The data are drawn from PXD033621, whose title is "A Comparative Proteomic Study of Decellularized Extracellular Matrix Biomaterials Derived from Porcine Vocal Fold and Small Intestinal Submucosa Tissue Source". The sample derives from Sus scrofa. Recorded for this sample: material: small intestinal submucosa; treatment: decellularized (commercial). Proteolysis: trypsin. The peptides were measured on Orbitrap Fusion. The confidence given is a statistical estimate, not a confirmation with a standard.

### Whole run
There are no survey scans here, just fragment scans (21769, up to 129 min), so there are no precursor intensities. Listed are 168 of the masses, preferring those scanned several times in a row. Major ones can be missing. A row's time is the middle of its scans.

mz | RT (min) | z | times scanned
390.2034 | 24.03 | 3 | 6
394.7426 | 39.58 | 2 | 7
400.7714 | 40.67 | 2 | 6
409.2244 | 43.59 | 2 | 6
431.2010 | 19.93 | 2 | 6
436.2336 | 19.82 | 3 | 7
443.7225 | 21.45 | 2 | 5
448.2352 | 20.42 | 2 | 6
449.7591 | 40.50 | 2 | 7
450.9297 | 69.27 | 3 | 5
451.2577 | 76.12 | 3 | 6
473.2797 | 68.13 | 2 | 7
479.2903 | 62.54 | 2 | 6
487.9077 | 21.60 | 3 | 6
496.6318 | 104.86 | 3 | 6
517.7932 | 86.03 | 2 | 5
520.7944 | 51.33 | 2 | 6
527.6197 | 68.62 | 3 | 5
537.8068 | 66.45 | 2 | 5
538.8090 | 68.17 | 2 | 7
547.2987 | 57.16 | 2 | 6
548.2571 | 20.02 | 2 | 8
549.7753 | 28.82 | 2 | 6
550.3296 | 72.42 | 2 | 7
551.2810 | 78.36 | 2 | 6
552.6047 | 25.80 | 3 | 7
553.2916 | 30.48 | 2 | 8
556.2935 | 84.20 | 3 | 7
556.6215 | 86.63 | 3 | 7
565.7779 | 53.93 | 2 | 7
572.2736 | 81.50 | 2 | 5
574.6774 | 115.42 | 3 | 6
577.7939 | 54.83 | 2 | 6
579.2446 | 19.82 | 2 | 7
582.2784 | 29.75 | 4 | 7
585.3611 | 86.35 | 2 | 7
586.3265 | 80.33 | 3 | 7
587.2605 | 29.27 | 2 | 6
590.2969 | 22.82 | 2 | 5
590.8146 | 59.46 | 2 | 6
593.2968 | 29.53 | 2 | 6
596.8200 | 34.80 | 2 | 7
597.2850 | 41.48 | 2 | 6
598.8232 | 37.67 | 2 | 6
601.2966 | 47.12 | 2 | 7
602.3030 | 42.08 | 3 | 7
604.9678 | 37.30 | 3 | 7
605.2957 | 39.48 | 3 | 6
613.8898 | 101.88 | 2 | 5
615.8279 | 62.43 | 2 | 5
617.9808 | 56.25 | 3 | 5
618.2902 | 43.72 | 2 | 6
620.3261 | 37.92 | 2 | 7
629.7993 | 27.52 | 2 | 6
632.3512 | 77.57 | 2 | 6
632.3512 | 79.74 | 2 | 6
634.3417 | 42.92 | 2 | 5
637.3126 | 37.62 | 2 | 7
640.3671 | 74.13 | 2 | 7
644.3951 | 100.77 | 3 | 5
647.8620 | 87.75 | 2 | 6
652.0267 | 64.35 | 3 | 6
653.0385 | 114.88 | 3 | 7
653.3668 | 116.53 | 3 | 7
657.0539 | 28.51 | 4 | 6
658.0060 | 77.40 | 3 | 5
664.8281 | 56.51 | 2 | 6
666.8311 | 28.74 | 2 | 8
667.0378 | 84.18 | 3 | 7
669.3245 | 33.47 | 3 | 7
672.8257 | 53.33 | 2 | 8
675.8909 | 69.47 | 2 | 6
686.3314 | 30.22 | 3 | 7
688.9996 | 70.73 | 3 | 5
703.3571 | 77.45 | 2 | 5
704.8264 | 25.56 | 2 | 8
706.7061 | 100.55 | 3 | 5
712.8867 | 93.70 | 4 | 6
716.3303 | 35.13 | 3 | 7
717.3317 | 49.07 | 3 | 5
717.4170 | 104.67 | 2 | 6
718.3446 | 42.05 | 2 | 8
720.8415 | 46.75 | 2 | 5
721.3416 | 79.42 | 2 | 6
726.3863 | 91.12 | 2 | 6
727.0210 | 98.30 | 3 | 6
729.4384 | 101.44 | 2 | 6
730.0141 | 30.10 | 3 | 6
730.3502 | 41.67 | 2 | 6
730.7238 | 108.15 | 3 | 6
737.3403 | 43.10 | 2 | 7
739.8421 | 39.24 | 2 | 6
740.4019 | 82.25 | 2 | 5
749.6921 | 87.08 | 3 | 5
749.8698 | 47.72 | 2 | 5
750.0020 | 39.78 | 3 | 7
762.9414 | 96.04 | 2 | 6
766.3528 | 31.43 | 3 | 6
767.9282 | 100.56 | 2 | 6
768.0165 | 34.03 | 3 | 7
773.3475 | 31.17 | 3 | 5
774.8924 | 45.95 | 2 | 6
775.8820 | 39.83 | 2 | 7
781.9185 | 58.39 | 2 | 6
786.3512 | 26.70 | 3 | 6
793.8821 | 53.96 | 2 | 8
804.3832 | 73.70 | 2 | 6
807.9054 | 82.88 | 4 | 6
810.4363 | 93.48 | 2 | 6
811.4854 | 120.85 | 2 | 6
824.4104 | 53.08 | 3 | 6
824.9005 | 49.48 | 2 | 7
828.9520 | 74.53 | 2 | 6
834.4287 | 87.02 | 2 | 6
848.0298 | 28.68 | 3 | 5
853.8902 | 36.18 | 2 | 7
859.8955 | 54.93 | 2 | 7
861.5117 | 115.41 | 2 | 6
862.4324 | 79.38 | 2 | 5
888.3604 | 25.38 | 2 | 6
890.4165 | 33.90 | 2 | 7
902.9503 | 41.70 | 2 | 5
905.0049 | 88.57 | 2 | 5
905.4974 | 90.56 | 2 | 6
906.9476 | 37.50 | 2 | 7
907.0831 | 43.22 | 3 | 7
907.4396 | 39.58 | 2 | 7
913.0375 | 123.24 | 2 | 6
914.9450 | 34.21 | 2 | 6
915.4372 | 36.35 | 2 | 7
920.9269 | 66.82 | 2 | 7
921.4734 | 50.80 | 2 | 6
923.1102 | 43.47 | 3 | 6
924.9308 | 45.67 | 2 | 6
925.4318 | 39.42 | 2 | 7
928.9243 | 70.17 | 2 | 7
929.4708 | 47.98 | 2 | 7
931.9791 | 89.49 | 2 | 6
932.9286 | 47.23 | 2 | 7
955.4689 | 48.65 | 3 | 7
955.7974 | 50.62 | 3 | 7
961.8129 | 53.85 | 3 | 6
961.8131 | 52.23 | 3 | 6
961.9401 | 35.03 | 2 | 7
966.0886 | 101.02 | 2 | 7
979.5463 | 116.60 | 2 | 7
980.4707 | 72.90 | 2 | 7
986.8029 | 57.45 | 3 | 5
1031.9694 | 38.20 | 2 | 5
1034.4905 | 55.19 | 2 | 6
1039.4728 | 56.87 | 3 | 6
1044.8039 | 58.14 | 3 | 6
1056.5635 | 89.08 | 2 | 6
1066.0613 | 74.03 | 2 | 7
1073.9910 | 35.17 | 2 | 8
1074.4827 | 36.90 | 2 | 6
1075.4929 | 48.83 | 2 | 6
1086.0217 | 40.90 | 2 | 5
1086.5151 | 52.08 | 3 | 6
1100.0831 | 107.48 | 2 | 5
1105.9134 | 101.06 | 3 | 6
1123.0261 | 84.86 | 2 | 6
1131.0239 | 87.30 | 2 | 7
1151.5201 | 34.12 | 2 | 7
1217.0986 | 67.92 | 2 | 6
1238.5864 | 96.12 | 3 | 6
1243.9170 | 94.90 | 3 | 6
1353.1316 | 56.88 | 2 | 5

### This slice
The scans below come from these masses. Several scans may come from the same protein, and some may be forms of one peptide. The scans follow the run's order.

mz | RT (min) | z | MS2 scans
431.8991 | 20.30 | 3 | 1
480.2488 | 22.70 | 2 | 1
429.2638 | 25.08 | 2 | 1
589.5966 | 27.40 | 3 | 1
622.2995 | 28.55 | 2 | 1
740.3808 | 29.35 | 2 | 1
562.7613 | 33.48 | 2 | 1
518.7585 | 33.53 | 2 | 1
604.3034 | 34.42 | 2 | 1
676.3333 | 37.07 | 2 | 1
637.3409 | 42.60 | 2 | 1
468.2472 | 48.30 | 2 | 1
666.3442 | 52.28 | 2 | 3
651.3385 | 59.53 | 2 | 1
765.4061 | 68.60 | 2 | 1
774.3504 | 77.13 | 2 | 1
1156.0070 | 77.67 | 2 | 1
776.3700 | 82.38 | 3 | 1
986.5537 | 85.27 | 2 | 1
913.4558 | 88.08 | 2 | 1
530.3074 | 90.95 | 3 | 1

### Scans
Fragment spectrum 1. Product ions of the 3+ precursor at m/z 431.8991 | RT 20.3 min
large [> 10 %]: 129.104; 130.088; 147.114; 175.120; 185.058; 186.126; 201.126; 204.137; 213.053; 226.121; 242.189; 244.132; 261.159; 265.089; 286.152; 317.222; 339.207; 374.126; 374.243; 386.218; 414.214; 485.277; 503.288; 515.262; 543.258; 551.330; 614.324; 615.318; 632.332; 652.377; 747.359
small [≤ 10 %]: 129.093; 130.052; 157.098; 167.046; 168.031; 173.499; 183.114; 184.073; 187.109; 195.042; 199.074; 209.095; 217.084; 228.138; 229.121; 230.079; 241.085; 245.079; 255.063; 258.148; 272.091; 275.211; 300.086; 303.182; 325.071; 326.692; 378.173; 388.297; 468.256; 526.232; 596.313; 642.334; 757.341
Marked peaks:
m/z 147.114: y1 +K
m/z 275.211: y2 +K
m/z 388.297: y3 +L
m/z 551.330: y4 +M(+31.99)
m/z 652.377: y5 +T
m/z 326.692: y5^2
m/z 286.152: b2 +RE
m/z 414.214: b3 +Q
m/z 543.258: b4 +E
m/z 642.334: b5 +V
m/z 129.104: y1-18
m/z 130.088: y1-17
m/z 526.232: b4-17
m/z 386.218: a3
m/z 515.262: a4
m/z 378.173: int. TM(+31.99)L
Top hit: REQEVTM(+31.99)LKK
Probability: 0.90

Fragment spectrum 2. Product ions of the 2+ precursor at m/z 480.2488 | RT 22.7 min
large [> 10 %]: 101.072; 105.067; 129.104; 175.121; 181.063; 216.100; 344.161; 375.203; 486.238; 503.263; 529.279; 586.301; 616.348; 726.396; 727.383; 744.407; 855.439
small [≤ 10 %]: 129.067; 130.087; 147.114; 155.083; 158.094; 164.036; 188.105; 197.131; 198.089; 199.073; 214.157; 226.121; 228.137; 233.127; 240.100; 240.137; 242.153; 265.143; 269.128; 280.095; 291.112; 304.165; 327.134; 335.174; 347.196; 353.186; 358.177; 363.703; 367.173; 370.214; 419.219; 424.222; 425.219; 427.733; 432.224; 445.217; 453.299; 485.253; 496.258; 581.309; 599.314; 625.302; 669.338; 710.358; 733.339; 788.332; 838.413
Marked peaks:
m/z 175.121: y1 +R
m/z 304.165: y2 +E
m/z 375.203: y3 +A
m/z 503.263: y4 +Q
m/z 616.348: y5 +L
m/z 744.407: y6 +Q
m/z 216.100: b2 +SQ
m/z 344.161: b3 +Q
m/z 158.094: y1-17
m/z 358.177: y3-17
m/z 485.253: y4-18
m/z 486.238: y4-17
m/z 726.396: y6-18
m/z 727.383: y6-17
m/z 363.703: y6-18^2
m/z 855.439: y7-17
m/z 427.733: y7-18^2
m/z 198.089: b2-18
m/z 199.073: b2-17
m/z 327.134: b3-17
m/z 188.105: a2
m/z 214.157: int. QL-28
m/z 242.153: int. QL
m/z 370.214: int. QQL
m/z 101.072: imm(Q)
Top hit: SQQLQAER
Probability: 0.99

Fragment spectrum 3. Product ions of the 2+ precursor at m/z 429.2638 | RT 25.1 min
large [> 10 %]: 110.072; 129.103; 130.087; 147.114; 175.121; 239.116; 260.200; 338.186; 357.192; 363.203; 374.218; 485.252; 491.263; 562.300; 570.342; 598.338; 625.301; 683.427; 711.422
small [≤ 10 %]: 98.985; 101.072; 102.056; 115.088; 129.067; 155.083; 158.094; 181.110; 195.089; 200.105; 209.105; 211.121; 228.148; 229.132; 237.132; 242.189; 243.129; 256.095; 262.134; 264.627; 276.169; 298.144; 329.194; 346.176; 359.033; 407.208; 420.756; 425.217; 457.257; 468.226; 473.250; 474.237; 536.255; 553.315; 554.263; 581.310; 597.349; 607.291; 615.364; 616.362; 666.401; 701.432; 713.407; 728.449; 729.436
Marked peaks:
m/z 147.114: y1 +K
m/z 260.200: y2 +L
m/z 701.432: y6
m/z 228.148: b2 +RA
m/z 357.192: b3 +E
m/z 485.252: b4 +Q
m/z 243.129: b4^2
m/z 598.338: b5 +L
m/z 711.422: b6 +L
m/z 129.103: y1-18
m/z 130.087: y1-17
m/z 242.189: y2-18
m/z 211.121: b2-17
m/z 468.226: b4-17
m/z 581.310: b5-17
m/z 329.194: a3
m/z 457.257: a4
m/z 570.342: a5
m/z 683.427: a6
m/z 420.756: parent-17^2
m/z 101.072: imm(Q)
m/z 102.056: imm(E)
Top hit: RAEQLLK
Probability: 0.99
Looks chimeric with: THVSEAVAQSTR (3+), giving y1 175.121, b2 239.116, y2 276.169, b3 338.186, y3 363.203, b4 425.217, y4 491.263, b5 554.263, y5 562.300, b6 625.301

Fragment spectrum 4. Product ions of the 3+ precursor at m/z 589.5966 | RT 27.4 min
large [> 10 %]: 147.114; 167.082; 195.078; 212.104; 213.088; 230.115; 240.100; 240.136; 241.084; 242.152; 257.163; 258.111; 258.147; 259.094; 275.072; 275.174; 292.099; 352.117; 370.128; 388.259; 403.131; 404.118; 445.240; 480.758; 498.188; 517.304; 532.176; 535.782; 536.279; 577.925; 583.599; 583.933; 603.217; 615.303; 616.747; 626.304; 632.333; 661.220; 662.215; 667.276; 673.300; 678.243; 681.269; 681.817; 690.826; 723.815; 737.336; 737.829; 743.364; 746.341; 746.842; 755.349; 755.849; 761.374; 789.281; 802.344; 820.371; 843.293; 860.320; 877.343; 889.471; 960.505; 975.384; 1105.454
Marked peaks:
m/z 147.114: y1 +K
m/z 275.174: y2 +Q
m/z 388.259: y3 +L
m/z 517.304: y4 +E
m/z 632.333: y5 +D
m/z 761.374: y6 +E
m/z 889.471: y7 +K
m/z 445.240: y7^2
m/z 960.505: y8 +A
m/z 480.758: y8^2
m/z 626.304: y10^2 +M(+31.99)Q
m/z 690.826: y11^2 +E
m/z 755.349: y12^2 +E
m/z 258.111: b2 +QE
m/z 257.163: y2-18
m/z 258.147: y2-17
m/z 615.303: y5-17
m/z 743.364: y6-18
m/z 535.782: y9-18^2
m/z 536.279: y9-17^2
m/z 681.817: y11-18^2
m/z 746.341: y12-18^2
m/z 746.842: y12-17^2
m/z 240.100: b2-18
m/z 241.084: b2-17
m/z 370.128: b3-17
m/z 498.188: b4-18
m/z 661.220: b5-18
m/z 789.281: b6-18
m/z 860.320: b7-18
m/z 616.747: b10-18^2
m/z 681.269: b11-18^2
m/z 230.115: a2
m/z 583.599: parent-18^3
m/z 242.152: int. LQ
m/z 259.094: int. EE
m/z 292.099: int. M(+31.99)Q
m/z 583.933: parent-18^3 iso1
m/z 755.849: y12^2 iso1
Top hit: QEEEM(+31.99)QAKEDELQK
Probability: 0.90

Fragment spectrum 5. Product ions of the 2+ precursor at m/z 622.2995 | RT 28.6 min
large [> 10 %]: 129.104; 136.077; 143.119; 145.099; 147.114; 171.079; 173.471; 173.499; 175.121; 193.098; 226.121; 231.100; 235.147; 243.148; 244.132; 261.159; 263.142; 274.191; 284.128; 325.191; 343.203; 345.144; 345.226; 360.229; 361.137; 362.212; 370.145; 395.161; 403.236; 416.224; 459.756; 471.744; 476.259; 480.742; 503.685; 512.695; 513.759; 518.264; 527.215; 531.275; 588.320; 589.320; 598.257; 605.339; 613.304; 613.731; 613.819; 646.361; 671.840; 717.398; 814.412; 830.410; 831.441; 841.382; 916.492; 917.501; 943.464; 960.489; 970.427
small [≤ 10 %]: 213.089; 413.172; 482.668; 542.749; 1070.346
Marked peaks:
m/z 175.121: y1 +R
m/z 274.191: y2 +V
m/z 403.236: y3 +E
m/z 518.264: y4 +D
m/z 646.361: y5 +K
m/z 717.398: y6 +A
m/z 831.441: y7 +N
m/z 416.224: y7^2
m/z 960.489: y8 +E
m/z 480.742: y8^2
m/z 531.275: y9^2 +T
m/z 284.128: b3 +(-17.03)-QAT
m/z 413.172: b4 +E
m/z 527.215: b5 +N
m/z 598.257: b6 +A
m/z 841.382: b8 +KD
m/z 970.427: b9 +E
m/z 814.412: y7-17
m/z 943.464: y8-17
m/z 471.744: y8-18^2
m/z 395.161: b4-18
m/z 613.304: parent-18^2
m/z 213.089: int. TE-18
m/z 231.100: int. TE
m/z 244.132: int. KD
m/z 345.144: int. TEN
Top hit: (-17.03)-QATENAKDEVR
Probability: 0.99

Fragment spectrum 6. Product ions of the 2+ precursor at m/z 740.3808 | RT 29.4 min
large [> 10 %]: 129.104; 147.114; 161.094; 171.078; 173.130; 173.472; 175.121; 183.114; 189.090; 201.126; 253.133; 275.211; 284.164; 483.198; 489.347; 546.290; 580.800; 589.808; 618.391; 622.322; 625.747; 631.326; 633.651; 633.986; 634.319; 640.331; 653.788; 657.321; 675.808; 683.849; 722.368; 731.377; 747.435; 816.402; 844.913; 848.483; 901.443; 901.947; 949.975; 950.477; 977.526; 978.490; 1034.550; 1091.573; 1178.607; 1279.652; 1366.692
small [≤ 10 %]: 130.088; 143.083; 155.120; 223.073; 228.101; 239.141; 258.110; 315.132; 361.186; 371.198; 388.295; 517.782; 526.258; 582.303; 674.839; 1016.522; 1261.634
Marked peaks:
m/z 147.114: y1 +K
m/z 275.211: y2 +K
m/z 388.295: y3 +L
m/z 489.347: y4 +T
m/z 618.391: y5 +E
m/z 747.435: y6 +E
m/z 848.483: y7 +T
m/z 977.526: y8 +E
m/z 1034.550: y9 +G
m/z 517.782: y9^2
m/z 1091.573: y10 +G
m/z 546.290: y10^2
m/z 1178.607: y11 +S
m/z 589.808: y11^2
m/z 1279.652: y12 +T
m/z 640.331: y12^2
m/z 1366.692: y13 +S
m/z 683.849: y13^2
m/z 201.126: b2 +IS
m/z 129.104: y1-18
m/z 130.088: y1-17
m/z 580.800: y11-18^2
m/z 1261.634: y12-18
m/z 631.326: y12-18^2
m/z 674.839: y13-18^2
m/z 183.114: b2-18
m/z 284.164: b3-18
m/z 371.198: b4-18
m/z 173.130: a2
m/z 731.377: parent-18^2
m/z 161.094: int. ST-28
m/z 171.078: int. ST-18
m/z 189.090: int. ST
Top hit: ISTSGGETEETLKK
Probability: 0.99

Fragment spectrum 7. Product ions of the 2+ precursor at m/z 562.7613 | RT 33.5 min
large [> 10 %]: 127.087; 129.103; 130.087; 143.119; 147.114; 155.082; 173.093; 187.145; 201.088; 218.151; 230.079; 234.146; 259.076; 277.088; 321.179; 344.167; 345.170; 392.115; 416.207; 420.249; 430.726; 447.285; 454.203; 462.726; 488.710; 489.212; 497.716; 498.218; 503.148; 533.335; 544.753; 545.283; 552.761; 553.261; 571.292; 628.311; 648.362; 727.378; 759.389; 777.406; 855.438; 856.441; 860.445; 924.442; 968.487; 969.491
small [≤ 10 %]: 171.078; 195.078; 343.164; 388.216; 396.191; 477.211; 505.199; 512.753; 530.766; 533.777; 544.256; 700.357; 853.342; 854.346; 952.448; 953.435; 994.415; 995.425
Marked peaks:
m/z 147.114: y1 +K
m/z 234.146: y2 +S
m/z 321.179: y3 +S
m/z 420.249: y4 +V
m/z 533.335: y5 +L
m/z 648.362: y6 +D
m/z 777.406: y7 +E
m/z 924.442: y8 +M(+15.99)
m/z 462.726: y8^2
m/z 201.088: b2 +AE
m/z 129.103: y1-18
m/z 130.087: y1-17
m/z 759.389: y7-18
m/z 860.445: y8-64
m/z 430.726: y8-64^2
m/z 173.093: a2
m/z 530.766: parent-64^2
m/z 392.115: int. M(+15.99)ED
m/z 505.199: int. M(+15.99)EDL
Top hit: AEM(+15.99)EDLVSSK
Probability: 0.99

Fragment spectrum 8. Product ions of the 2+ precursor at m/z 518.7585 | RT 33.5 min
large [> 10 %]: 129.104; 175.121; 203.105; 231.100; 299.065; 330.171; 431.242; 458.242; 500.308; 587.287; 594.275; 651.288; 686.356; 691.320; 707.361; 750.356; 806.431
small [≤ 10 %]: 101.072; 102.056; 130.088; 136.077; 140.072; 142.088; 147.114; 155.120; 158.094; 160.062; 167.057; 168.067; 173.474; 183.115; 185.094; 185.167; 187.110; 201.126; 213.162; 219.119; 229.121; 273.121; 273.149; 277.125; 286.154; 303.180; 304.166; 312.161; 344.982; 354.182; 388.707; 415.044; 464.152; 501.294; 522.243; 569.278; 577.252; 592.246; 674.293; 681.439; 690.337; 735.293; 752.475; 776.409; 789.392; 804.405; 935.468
Marked peaks:
m/z 175.121: y1 +R
m/z 303.180: y2 +Q
m/z 431.242: y4 +GA
m/z 594.275: y5 +M(+31.99)
m/z 707.361: y6 +L
m/z 354.182: y6^2
m/z 806.431: y7 +V
m/z 935.468: y8 +E
m/z 231.100: b2 +TE
m/z 330.171: b3 +V
m/z 158.094: y1-17
m/z 286.154: y2-17
m/z 577.252: y5-17
m/z 690.337: y6-17
m/z 789.392: y7-17
m/z 312.161: b3-18
m/z 203.105: a2
m/z 185.167: int. VL-28
m/z 201.126: int. EV-28
m/z 213.162: int. VL
m/z 229.121: int. EV
m/z 277.125: int. LM(+31.99)
m/z 101.072: imm(Q)
m/z 102.056: imm(E)
Top hit: TEVLM(+31.99)GAQR
Probability: 0.90

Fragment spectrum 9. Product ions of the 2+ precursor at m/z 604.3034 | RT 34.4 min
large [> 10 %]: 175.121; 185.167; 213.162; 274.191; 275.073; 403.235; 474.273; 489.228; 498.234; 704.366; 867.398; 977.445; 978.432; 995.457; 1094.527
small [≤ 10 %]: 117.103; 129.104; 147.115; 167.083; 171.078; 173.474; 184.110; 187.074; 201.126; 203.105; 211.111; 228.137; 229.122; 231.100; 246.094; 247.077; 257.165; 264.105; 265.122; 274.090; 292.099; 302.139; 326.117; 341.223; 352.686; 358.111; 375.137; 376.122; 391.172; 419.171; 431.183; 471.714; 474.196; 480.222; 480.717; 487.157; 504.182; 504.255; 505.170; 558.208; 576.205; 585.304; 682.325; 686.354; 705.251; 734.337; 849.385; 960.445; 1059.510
Marked peaks:
m/z 175.121: y1 +R
m/z 274.191: y2 +V
m/z 403.235: y3 +E
m/z 474.273: y4 +A
m/z 704.366: y6 +TE
m/z 352.686: y6^2
m/z 867.398: y7 +M(+31.99)
m/z 995.457: y8 +Q
m/z 498.234: y8^2
m/z 1094.527: y9 +V
m/z 213.162: b2 +IV
m/z 341.223: b3 +Q
m/z 504.255: b4 +M(+31.99)
m/z 257.165: y2-17
m/z 585.304: y5-18
m/z 686.354: y6-18
m/z 849.385: y7-18
m/z 977.445: y8-18
m/z 978.432: y8-17
m/z 489.228: y8-18^2
m/z 185.167: a2
m/z 201.126: int. EV-28
m/z 203.105: int. TE-28
m/z 211.111: int. EV-18
m/z 228.137: int. VQ
m/z 229.122: int. EV
m/z 231.100: int. TE
m/z 264.105: int. QM(+31.99)-28
m/z 292.099: int. QM(+31.99)
m/z 302.139: int. TEA
m/z 391.172: int. VQM(+31.99)
m/z 431.183: int. TEAE
Top hit: IVQM(+31.99)TEAEVR
Probability: 0.90

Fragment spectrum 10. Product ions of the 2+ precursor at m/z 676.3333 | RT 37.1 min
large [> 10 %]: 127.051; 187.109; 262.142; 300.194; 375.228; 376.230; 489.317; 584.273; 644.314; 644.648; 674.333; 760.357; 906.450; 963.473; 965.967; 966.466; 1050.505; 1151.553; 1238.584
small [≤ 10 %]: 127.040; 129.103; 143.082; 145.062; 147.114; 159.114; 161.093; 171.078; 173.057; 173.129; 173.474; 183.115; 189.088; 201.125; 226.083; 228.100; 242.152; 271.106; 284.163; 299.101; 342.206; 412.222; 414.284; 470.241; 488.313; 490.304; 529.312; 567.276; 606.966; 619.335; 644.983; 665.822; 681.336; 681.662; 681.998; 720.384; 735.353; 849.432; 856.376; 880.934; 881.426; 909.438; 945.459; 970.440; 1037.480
Compared with scan 6, this peptide measures about 128.10 Da lighter. Recurring here: that scan's b2 and y1. Shifted by that mass: that scan's y6 to 619.335 (y5 here), y7 to 720.384 (y6 here), y8 to 849.432 (y7 here), y9 to 906.450 (y8 here), y10 to 963.473 (y9 here).
Marked peaks:
m/z 147.114: y1 +K
m/z 619.335: y5
m/z 720.384: y6 +T
m/z 849.432: y7 +E
m/z 906.450: y8 +G
m/z 963.473: y9 +G
m/z 1050.505: y10 +S
m/z 1151.553: y11 +T
m/z 1238.584: y12 +S
m/z 201.125: b2 +IS
m/z 129.103: y1-18
m/z 945.459: y9-18
m/z 567.276: y11-18^2
m/z 183.115: b2-18
m/z 284.163: b3-18
m/z 173.129: a2
Top hit: ISTSGGETEETLK
Probability: 0.99

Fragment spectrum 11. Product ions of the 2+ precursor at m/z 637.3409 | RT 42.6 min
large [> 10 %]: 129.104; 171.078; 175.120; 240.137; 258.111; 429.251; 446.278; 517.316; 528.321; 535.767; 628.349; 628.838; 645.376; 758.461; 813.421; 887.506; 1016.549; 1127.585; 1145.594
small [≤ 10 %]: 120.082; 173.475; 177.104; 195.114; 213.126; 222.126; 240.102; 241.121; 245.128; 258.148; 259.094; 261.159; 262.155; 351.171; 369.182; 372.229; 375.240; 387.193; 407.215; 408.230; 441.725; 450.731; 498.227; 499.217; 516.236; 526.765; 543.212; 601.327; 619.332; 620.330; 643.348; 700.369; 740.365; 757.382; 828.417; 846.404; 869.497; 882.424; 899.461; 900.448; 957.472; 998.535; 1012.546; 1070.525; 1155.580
Marked peaks:
m/z 175.120: y1 +R
m/z 262.155: y2 +S
m/z 375.240: y3 +L
m/z 446.278: y4 +A
m/z 517.316: y5 +A
m/z 645.376: y6 +Q
m/z 758.461: y7 +L
m/z 887.506: y8 +E
m/z 1016.549: y9 +E
m/z 1145.594: y10 +E
m/z 258.148: b2 +KE
m/z 387.193: b3 +E
m/z 516.236: b4 +E
m/z 757.382: b6 +LQ
m/z 828.417: b7 +A
m/z 899.461: b8 +A
m/z 1012.546: b9 +L
m/z 245.128: y2-17
m/z 429.251: y4-17
m/z 628.349: y6-17
m/z 869.497: y8-18
m/z 998.535: y9-18
m/z 1127.585: y10-18
m/z 240.137: b2-18
m/z 241.121: b2-17
m/z 369.182: b3-18
m/z 498.227: b4-18
m/z 882.424: b8-17
m/z 628.838: parent-17^2
m/z 259.094: int. EE
Top hit: KEEELQAALSR
Probability: 0.99

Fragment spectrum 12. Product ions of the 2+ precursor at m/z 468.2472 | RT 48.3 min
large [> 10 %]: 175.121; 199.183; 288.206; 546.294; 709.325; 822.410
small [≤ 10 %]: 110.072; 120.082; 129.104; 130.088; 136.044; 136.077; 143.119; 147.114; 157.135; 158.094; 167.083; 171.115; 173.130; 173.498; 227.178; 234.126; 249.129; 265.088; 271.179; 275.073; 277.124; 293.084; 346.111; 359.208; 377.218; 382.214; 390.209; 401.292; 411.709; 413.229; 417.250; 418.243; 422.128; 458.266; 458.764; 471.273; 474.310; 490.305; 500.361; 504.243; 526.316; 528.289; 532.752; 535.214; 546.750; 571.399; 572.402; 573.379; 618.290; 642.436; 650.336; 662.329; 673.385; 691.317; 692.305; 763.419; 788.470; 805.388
Marked peaks:
m/z 175.121: y1 +R
m/z 288.206: y2 +L
m/z 417.250: y3 +E
m/z 546.294: y4 +E
m/z 709.325: y5 +M(+31.99)
m/z 822.410: y6 +L
m/z 411.709: y6^2
m/z 227.178: b2 +IL
m/z 390.209: b3 +M(+31.99)
m/z 158.094: y1-17
m/z 271.179: y2-17
m/z 691.317: y5-18
m/z 692.305: y5-17
m/z 805.388: y6-17
m/z 199.183: a2
m/z 249.129: int. LM(+31.99)-28
m/z 265.088: int. M(+31.99)E-28
m/z 275.073: int. M(+31.99)E-18
m/z 277.124: int. LM(+31.99)
m/z 293.084: int. M(+31.99)E
m/z 422.128: int. M(+31.99)EE
m/z 535.214: int. LM(+31.99)EE
Top hit: ILM(+31.99)EELR
Probability: 0.80

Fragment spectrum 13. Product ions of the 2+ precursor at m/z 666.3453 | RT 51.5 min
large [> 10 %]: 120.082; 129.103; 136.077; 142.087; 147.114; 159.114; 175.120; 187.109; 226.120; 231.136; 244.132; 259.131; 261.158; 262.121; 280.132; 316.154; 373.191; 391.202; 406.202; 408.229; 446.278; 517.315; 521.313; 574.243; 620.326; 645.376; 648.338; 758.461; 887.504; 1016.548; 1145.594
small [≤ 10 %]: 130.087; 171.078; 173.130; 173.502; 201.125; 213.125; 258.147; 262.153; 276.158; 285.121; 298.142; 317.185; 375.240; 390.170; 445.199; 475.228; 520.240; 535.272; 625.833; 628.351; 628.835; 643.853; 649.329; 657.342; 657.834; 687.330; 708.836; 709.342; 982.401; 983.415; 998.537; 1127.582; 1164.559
Against scan 11, the neutral mass is about 58.01 Da heavier. The peaks in common include that scan's y3, y4, y5, y6, y7, y8, y9 and y10. Shifted by that mass: that scan's b2 to 316.154, b3 to 445.199, b4 to 574.243.
Marked peaks:
m/z 175.120: y1 +R
m/z 262.153: y2 +S
m/z 375.240: y3 +L
m/z 446.278: y4 +A
m/z 517.315: y5 +A
m/z 645.376: y6 +Q
m/z 758.461: y7 +L
m/z 887.504: y8 +E
m/z 1016.548: y9 +E
m/z 1145.594: y10 +E
m/z 316.154: b2 +K(+58.01)E
m/z 445.199: b3 +E
m/z 574.243: b4 +E
m/z 687.330: b5 +L
m/z 628.351: y6-17
m/z 998.537: y9-18
m/z 1127.582: y10-18
m/z 298.142: b2-18
m/z 159.114: a1
m/z 657.342: parent-18^2
m/z 657.834: parent-17^2
Top hit: K(+58.01)EEELQAALSR
Probability: 0.75

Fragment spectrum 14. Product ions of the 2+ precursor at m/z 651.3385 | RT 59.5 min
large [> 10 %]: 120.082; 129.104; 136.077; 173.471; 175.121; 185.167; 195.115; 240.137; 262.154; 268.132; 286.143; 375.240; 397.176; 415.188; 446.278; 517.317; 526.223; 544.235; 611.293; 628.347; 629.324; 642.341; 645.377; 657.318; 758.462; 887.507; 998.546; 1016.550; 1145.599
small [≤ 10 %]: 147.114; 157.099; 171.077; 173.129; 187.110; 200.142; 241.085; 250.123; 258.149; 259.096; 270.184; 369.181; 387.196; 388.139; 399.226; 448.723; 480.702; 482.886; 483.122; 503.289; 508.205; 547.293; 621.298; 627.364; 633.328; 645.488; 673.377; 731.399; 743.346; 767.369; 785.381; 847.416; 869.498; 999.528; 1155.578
Against scan 11, the neutral mass is about 28.00 Da heavier. Shared peaks include that scan's y3, y4, y5, y6, y7, y8, y9 and y10. Shifted by that mass: scan 11's b2 to 286.143, b3 to 415.188, b4 to 544.235, b6 to 785.381.
Marked peaks:
m/z 175.121: y1 +R
m/z 262.154: y2 +S
m/z 375.240: y3 +L
m/z 446.278: y4 +A
m/z 517.317: y5 +A
m/z 645.377: y6 +Q
m/z 758.462: y7 +L
m/z 887.507: y8 +E
m/z 1016.550: y9 +E
m/z 1145.599: y10 +E
m/z 157.099: b1 +(+27.99)-K
m/z 286.143: b2 +E
m/z 415.188: b3 +E
m/z 544.235: b4 +E
m/z 657.318: b5 +L
m/z 785.381: b6 +Q
m/z 627.364: y6-18
m/z 628.347: y6-17
m/z 869.498: y8-18
m/z 998.546: y9-18
m/z 999.528: y9-17
m/z 268.132: b2-18
m/z 397.176: b3-18
m/z 526.223: b4-18
m/z 767.369: b6-18
m/z 129.104: a1
m/z 258.149: a2
m/z 387.196: a3
m/z 629.324: a5
m/z 642.341: parent-18^2
m/z 241.085: int. EE-18
m/z 259.096: int. EE
m/z 388.139: int. EEE
Top hit: (+27.99)-KEEELQAALSR
Probability: 0.75
Next best: K(+27.99)EEELQAALSR (0.15)
The peaks do not settle the modification site.

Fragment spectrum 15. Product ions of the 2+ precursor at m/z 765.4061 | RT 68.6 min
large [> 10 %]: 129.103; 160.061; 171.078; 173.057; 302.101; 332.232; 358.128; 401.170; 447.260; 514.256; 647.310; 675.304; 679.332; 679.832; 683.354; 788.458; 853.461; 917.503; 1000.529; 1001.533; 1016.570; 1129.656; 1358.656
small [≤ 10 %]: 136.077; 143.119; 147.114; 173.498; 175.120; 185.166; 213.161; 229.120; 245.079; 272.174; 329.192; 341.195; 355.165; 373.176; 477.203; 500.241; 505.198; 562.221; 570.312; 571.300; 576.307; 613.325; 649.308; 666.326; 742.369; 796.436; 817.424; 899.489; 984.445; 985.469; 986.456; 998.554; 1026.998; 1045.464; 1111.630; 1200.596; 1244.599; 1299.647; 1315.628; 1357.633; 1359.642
Marked peaks:
m/z 147.114: y1 +K
m/z 332.232: y3 +GK
m/z 447.260: y4 +N(+0.98)
m/z 576.307: y5 +E
m/z 788.458: y7 +LV
m/z 917.503: y8 +E
m/z 1016.570: y9 +V
m/z 1129.656: y10 +I
m/z 173.057: b2 +GD
m/z 302.101: b3 +E
m/z 401.170: b4 +V
m/z 514.256: b5 +I
m/z 613.325: b6 +V
m/z 742.369: b7 +E
m/z 129.103: y1-18
m/z 899.489: y8-18
m/z 998.554: y9-18
m/z 683.354: b13-18^2
m/z 373.176: a4
m/z 185.166: int. VI-28
m/z 213.161: int. VI
m/z 229.120: int. EV
m/z 245.079: int. DE
Top hit: GDEVIVELVEN(+0.98)GKK
Probability: 0.99

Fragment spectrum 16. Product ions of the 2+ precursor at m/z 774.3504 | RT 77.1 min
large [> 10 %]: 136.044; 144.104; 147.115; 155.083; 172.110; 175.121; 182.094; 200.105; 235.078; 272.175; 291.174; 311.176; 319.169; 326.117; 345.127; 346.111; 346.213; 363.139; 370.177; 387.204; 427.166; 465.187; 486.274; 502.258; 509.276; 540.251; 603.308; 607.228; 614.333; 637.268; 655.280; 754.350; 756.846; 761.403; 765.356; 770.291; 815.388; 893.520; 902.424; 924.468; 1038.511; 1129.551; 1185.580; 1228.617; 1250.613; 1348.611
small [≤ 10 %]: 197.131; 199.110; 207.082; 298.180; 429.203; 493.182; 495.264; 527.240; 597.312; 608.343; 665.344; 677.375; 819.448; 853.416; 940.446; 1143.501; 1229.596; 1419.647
Marked peaks:
m/z 175.121: y1 +R
m/z 387.204: y3 +PD
m/z 486.274: y4 +V
m/z 614.333: y5 +Q
m/z 761.403: y6 +F
m/z 924.468: y7 +Y
m/z 1038.511: y8 +N
m/z 1185.580: y9 +F
m/z 1348.611: y10 +M(+31.99)
m/z 1419.647: y11 +A
m/z 200.105: b2 +QA
m/z 363.139: b3 +M(+31.99)
m/z 370.177: y3-17
m/z 597.312: y5-17
m/z 182.094: b2-18
m/z 345.127: b3-18
m/z 346.111: b3-17
m/z 493.182: b4-17
m/z 607.228: b5-17
m/z 770.291: b6-17
m/z 1143.501: b9-18
m/z 172.110: a2
m/z 765.356: parent-18^2
m/z 197.131: int. VP
m/z 207.082: int. AM(+31.99)-28
m/z 235.078: int. AM(+31.99)
Top hit: QAM(+31.99)FNYFQVPDR
Probability: 0.90

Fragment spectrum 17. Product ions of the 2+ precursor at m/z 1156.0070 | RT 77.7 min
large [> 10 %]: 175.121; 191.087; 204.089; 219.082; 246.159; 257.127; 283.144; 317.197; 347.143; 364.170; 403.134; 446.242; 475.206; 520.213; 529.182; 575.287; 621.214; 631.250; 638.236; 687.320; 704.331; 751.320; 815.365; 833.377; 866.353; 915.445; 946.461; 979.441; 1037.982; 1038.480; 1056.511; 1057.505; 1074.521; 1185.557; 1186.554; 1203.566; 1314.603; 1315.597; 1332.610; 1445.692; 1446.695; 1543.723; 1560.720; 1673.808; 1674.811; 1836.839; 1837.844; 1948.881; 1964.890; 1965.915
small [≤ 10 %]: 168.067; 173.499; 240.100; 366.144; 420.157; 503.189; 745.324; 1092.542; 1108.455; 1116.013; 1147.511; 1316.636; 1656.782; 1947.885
Marked peaks:
m/z 175.121: y1 +R
m/z 246.159: y2 +A
m/z 317.197: y3 +A
m/z 446.242: y4 +E
m/z 575.287: y5 +E
m/z 704.331: y6 +E
m/z 833.377: y7 +E
m/z 946.461: y8 +L
m/z 1074.521: y9 +Q
m/z 1203.566: y10 +E
m/z 1332.610: y11 +E
m/z 1445.692: y12 +L
m/z 1560.720: y13 +D
m/z 1673.808: y14 +L
m/z 1836.839: y15 +M(+31.99)
m/z 1964.890: y16 +Q
m/z 219.082: b2 +M(+15.99)A
m/z 347.143: b3 +Q
m/z 475.206: b4 +Q
m/z 638.236: b5 +M(+31.99)
m/z 751.320: b6 +L
m/z 866.353: b7 +D
m/z 979.441: b8 +L
m/z 815.365: y7-18
m/z 1056.511: y9-18
m/z 1057.505: y9-17
m/z 1185.557: y10-18
m/z 1314.603: y11-18
m/z 1315.597: y11-17
m/z 1656.782: y14-17
m/z 1947.885: y16-17
m/z 1037.982: y17-18^2
m/z 1038.480: y17-17^2
m/z 283.144: b3-64
m/z 621.214: b5-17
m/z 687.320: b6-64
m/z 1543.723: b13-64
m/z 191.087: a2
m/z 1147.511: parent-17^2
m/z 257.127: int. QQ
m/z 420.157: int. QQM(+31.99)
m/z 520.213: int. QM(+31.99)LD
m/z 1186.554: y10-18 iso1
m/z 1446.695: y12 iso1
m/z 1674.811: y14 iso1
m/z 1837.844: y15 iso1
m/z 1948.881: y16-17 iso1
Top hit: M(+15.99)AQQM(+31.99)LDLEEQLEEEEAAR
Probability: 0.90

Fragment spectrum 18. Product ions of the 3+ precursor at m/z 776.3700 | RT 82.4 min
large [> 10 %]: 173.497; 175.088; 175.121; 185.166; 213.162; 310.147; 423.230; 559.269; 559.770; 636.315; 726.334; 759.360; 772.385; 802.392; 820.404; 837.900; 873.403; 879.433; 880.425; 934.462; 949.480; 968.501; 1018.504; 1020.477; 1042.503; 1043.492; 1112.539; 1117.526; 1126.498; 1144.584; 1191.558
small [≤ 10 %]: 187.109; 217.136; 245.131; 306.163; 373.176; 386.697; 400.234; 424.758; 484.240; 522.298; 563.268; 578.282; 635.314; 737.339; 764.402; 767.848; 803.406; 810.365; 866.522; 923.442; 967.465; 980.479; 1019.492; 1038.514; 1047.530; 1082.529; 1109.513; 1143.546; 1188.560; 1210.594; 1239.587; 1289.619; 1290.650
Marked peaks:
m/z 175.121: y1 +R
m/z 400.234: y3 +PQ
m/z 563.268: y4 +M(+31.99)
m/z 726.334: y5 +Y
m/z 873.403: y6 +F
m/z 1020.477: y7 +F
m/z 1117.526: y8 +P
m/z 559.269: y8^2
m/z 1188.560: y9 +A
m/z 1289.619: y10 +T
m/z 1043.492: y18^2
m/z 636.315: b6
m/z 820.404: b8 +PS
m/z 967.465: b9 +F
m/z 484.240: b9^2
m/z 1038.514: b10 +A
m/z 1210.594: b12 +TA
m/z 837.900: y14-17^2
m/z 310.147: b6-17^2
m/z 802.392: b8-18
m/z 949.480: b9-18
m/z 217.136: int. PF-28
m/z 245.131: int. PF
m/z 559.770: y8^2 iso1
Top hit: IQHADAPSFATAPFFYM(+31.99)PQR
Probability: 0.90

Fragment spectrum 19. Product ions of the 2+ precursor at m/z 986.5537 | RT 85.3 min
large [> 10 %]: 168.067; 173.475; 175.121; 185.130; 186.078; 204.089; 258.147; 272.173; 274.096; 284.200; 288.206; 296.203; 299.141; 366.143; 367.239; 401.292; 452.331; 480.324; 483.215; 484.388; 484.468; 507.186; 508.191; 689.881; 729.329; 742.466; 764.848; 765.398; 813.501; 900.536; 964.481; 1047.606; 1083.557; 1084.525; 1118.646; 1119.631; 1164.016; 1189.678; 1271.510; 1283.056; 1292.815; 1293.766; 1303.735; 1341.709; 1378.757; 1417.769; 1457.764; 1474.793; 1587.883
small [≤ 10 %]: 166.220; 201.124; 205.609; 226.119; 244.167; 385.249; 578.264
Marked peaks:
m/z 175.121: y1 +R
m/z 288.206: y2 +I
m/z 401.292: y3 +I
m/z 742.466: y6 +NQV
m/z 813.501: y7 +A
m/z 900.536: y8 +S
m/z 1047.606: y9 +F
m/z 1118.646: y10 +A
m/z 1189.678: y11 +A
m/z 1303.735: y12 +N
m/z 1417.769: y13 +N
m/z 1474.793: y14 +G
m/z 1587.883: y15 +L
m/z 185.130: b2 +AL
m/z 284.200: b3 +V
m/z 385.249: b4 +T
m/z 1457.764: y14-17
m/z 367.239: b4-18
m/z 480.324: b5-18
m/z 201.124: int. VT
Top hit: ALVTLGNNAAFSANQVIIR
Probability: 0.99

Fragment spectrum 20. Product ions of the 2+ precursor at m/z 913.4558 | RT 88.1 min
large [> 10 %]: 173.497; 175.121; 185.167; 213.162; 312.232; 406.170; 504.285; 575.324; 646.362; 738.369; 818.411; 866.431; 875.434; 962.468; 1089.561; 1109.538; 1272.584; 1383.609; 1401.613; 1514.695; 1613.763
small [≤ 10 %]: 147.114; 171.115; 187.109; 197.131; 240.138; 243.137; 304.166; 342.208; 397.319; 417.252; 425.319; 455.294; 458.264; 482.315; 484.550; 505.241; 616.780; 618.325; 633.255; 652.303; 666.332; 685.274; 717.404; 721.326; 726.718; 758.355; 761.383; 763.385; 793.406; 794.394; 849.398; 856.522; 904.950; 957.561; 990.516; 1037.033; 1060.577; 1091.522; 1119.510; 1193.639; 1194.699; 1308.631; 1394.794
Marked peaks:
m/z 175.121: y1 +R
m/z 304.166: y2 +E
m/z 417.252: y3 +L
m/z 504.285: y4 +S
m/z 575.324: y5 +A
m/z 646.362: y6 +A
m/z 761.383: y7 +D
m/z 818.411: y8 +G
m/z 875.434: y9 +G
m/z 962.468: y10 +S
m/z 1109.538: y11 +F
m/z 1401.613: y13 +EM(+31.99)
m/z 1514.695: y14 +L
m/z 1613.763: y15 +V
m/z 213.162: b2 +VL
m/z 312.232: b3 +V
m/z 425.319: b4 +L
m/z 1091.522: y11-18
m/z 1383.609: y13-18
m/z 990.516: b9-18
m/z 185.167: a2
m/z 904.950: parent-17^2
m/z 243.137: int. LE
m/z 342.208: int. VLE
m/z 406.170: int. LEM(+31.99)
m/z 455.294: int. LVLE
m/z 505.241: int. VLEM(+31.99)
Top hit: VLVLEM(+31.99)FSGGDAASLER
Probability: 0.90

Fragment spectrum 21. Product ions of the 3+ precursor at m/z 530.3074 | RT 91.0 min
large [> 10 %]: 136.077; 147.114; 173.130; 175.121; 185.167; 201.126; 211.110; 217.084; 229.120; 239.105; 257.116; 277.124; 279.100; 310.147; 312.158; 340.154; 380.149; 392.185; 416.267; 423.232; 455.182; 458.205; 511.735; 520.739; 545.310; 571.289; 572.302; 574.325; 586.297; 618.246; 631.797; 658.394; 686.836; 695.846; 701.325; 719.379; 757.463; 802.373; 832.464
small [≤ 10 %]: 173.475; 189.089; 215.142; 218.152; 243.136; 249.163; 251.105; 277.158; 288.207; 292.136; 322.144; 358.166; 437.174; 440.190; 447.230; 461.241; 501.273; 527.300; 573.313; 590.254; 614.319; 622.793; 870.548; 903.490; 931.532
Marked peaks:
m/z 175.121: y1 +R
m/z 288.207: y2 +L
m/z 416.267: y3 +Q
m/z 545.310: y4 +E
m/z 658.394: y5 +L
m/z 757.463: y6 +V
m/z 870.548: y7 +L
m/z 501.273: b5
m/z 719.379: b7 +AF
m/z 832.464: b8 +L
m/z 931.532: b9 +V
m/z 527.300: y4-18
m/z 447.230: int. LDAF
Top hit: SGKLDAFLVLEQLR
Probability: 0.99

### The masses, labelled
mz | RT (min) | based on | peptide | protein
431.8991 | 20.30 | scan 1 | REQEVTM(+31.99)LKK | Myosin-11 (A0A8D1AHE1)
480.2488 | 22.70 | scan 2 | SQQLQAER | Myosin-11 (A0A8D1AHE1)
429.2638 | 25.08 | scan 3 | RAEQLLK | LAMB2
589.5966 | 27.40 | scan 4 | QEEEM(+31.99)QAKEDELQK | Myosin-11 (A0A8D1AHE1)
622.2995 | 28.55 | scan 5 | (-17.03)-QATENAKDEVR | EEF1G
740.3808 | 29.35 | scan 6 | ISTSGGETEETLKK | Periostin (A0A480MR98)
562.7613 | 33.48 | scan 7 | AEM(+15.99)EDLVSSK | Myosin-11 (A0A8D1AHE1)
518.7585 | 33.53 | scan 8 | TEVLM(+31.99)GAQR | LAMB2
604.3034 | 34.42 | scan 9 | IVQM(+31.99)TEAEVR | PPP1CB
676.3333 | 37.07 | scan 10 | ISTSGGETEETLK | Periostin (A0A480MR98)
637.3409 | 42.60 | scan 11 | KEEELQAALSR | Myosin-11 (A0A8D1AHE1)
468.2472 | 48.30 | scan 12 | ILM(+31.99)EELR (uncertain) | N-acetyl-D-glucosamine kinase (A0A480TS18), if the peptide is right
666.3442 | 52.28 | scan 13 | K(+58.01)EEELQAALSR (uncertain) | Myosin-11 (A0A8D1AHE1), if the peptide is right
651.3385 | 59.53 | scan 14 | (+27.99)-KEEELQAALSR (site uncertain) | Myosin-11 (A0A8D1AHE1)
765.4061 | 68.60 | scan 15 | GDEVIVELVEN(+0.98)GKK | Myosin-11 (A0A8D1AHE1)
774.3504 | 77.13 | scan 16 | QAM(+31.99)FNYFQVPDR | N-acetyl-D-glucosamine kinase (A0A480TS18)
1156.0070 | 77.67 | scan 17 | M(+15.99)AQQM(+31.99)LDLEEQLEEEEAAR | Myosin-11 (A0A8D1AHE1)
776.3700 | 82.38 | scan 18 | IQHADAPSFATAPFFYM(+31.99)PQR | Tubulin--tyrosine ligase-like protein 12 (A0A480VQ00)
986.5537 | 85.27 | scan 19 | ALVTLGNNAAFSANQVIIR | ARMC10
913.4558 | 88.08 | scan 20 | VLVLEM(+31.99)FSGGDAASLER | LAMB2
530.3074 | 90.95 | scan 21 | SGKLDAFLVLEQLR | Myosin-11 (A0A8D1AHE1)

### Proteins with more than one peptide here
- Scans 1, 2, 4, 7, 11, 14, 15, 17 and 21: 8 peptides of Myosin-11 (A0A8D1AHE1). These scans cover residues 55-68, 639-652, 802-815, 890-897, 900-918, 1040-1050, 1124-1133 and 1463-1472 of its 1890 residues. Scan 13 may belong here too.
- Scans 3, 8 and 20: 3 peptides of Laminin subunit beta-2 (LAMB2, A0A8D0Q8X1). These scans cover residues 807-823, 1456-1464 and 1670-1676 of its 1886 residues.
- Scans 6 and 10: 2 peptides of Periostin (A0A480MR98). These scans cover residues 765-778 of its 808 residues.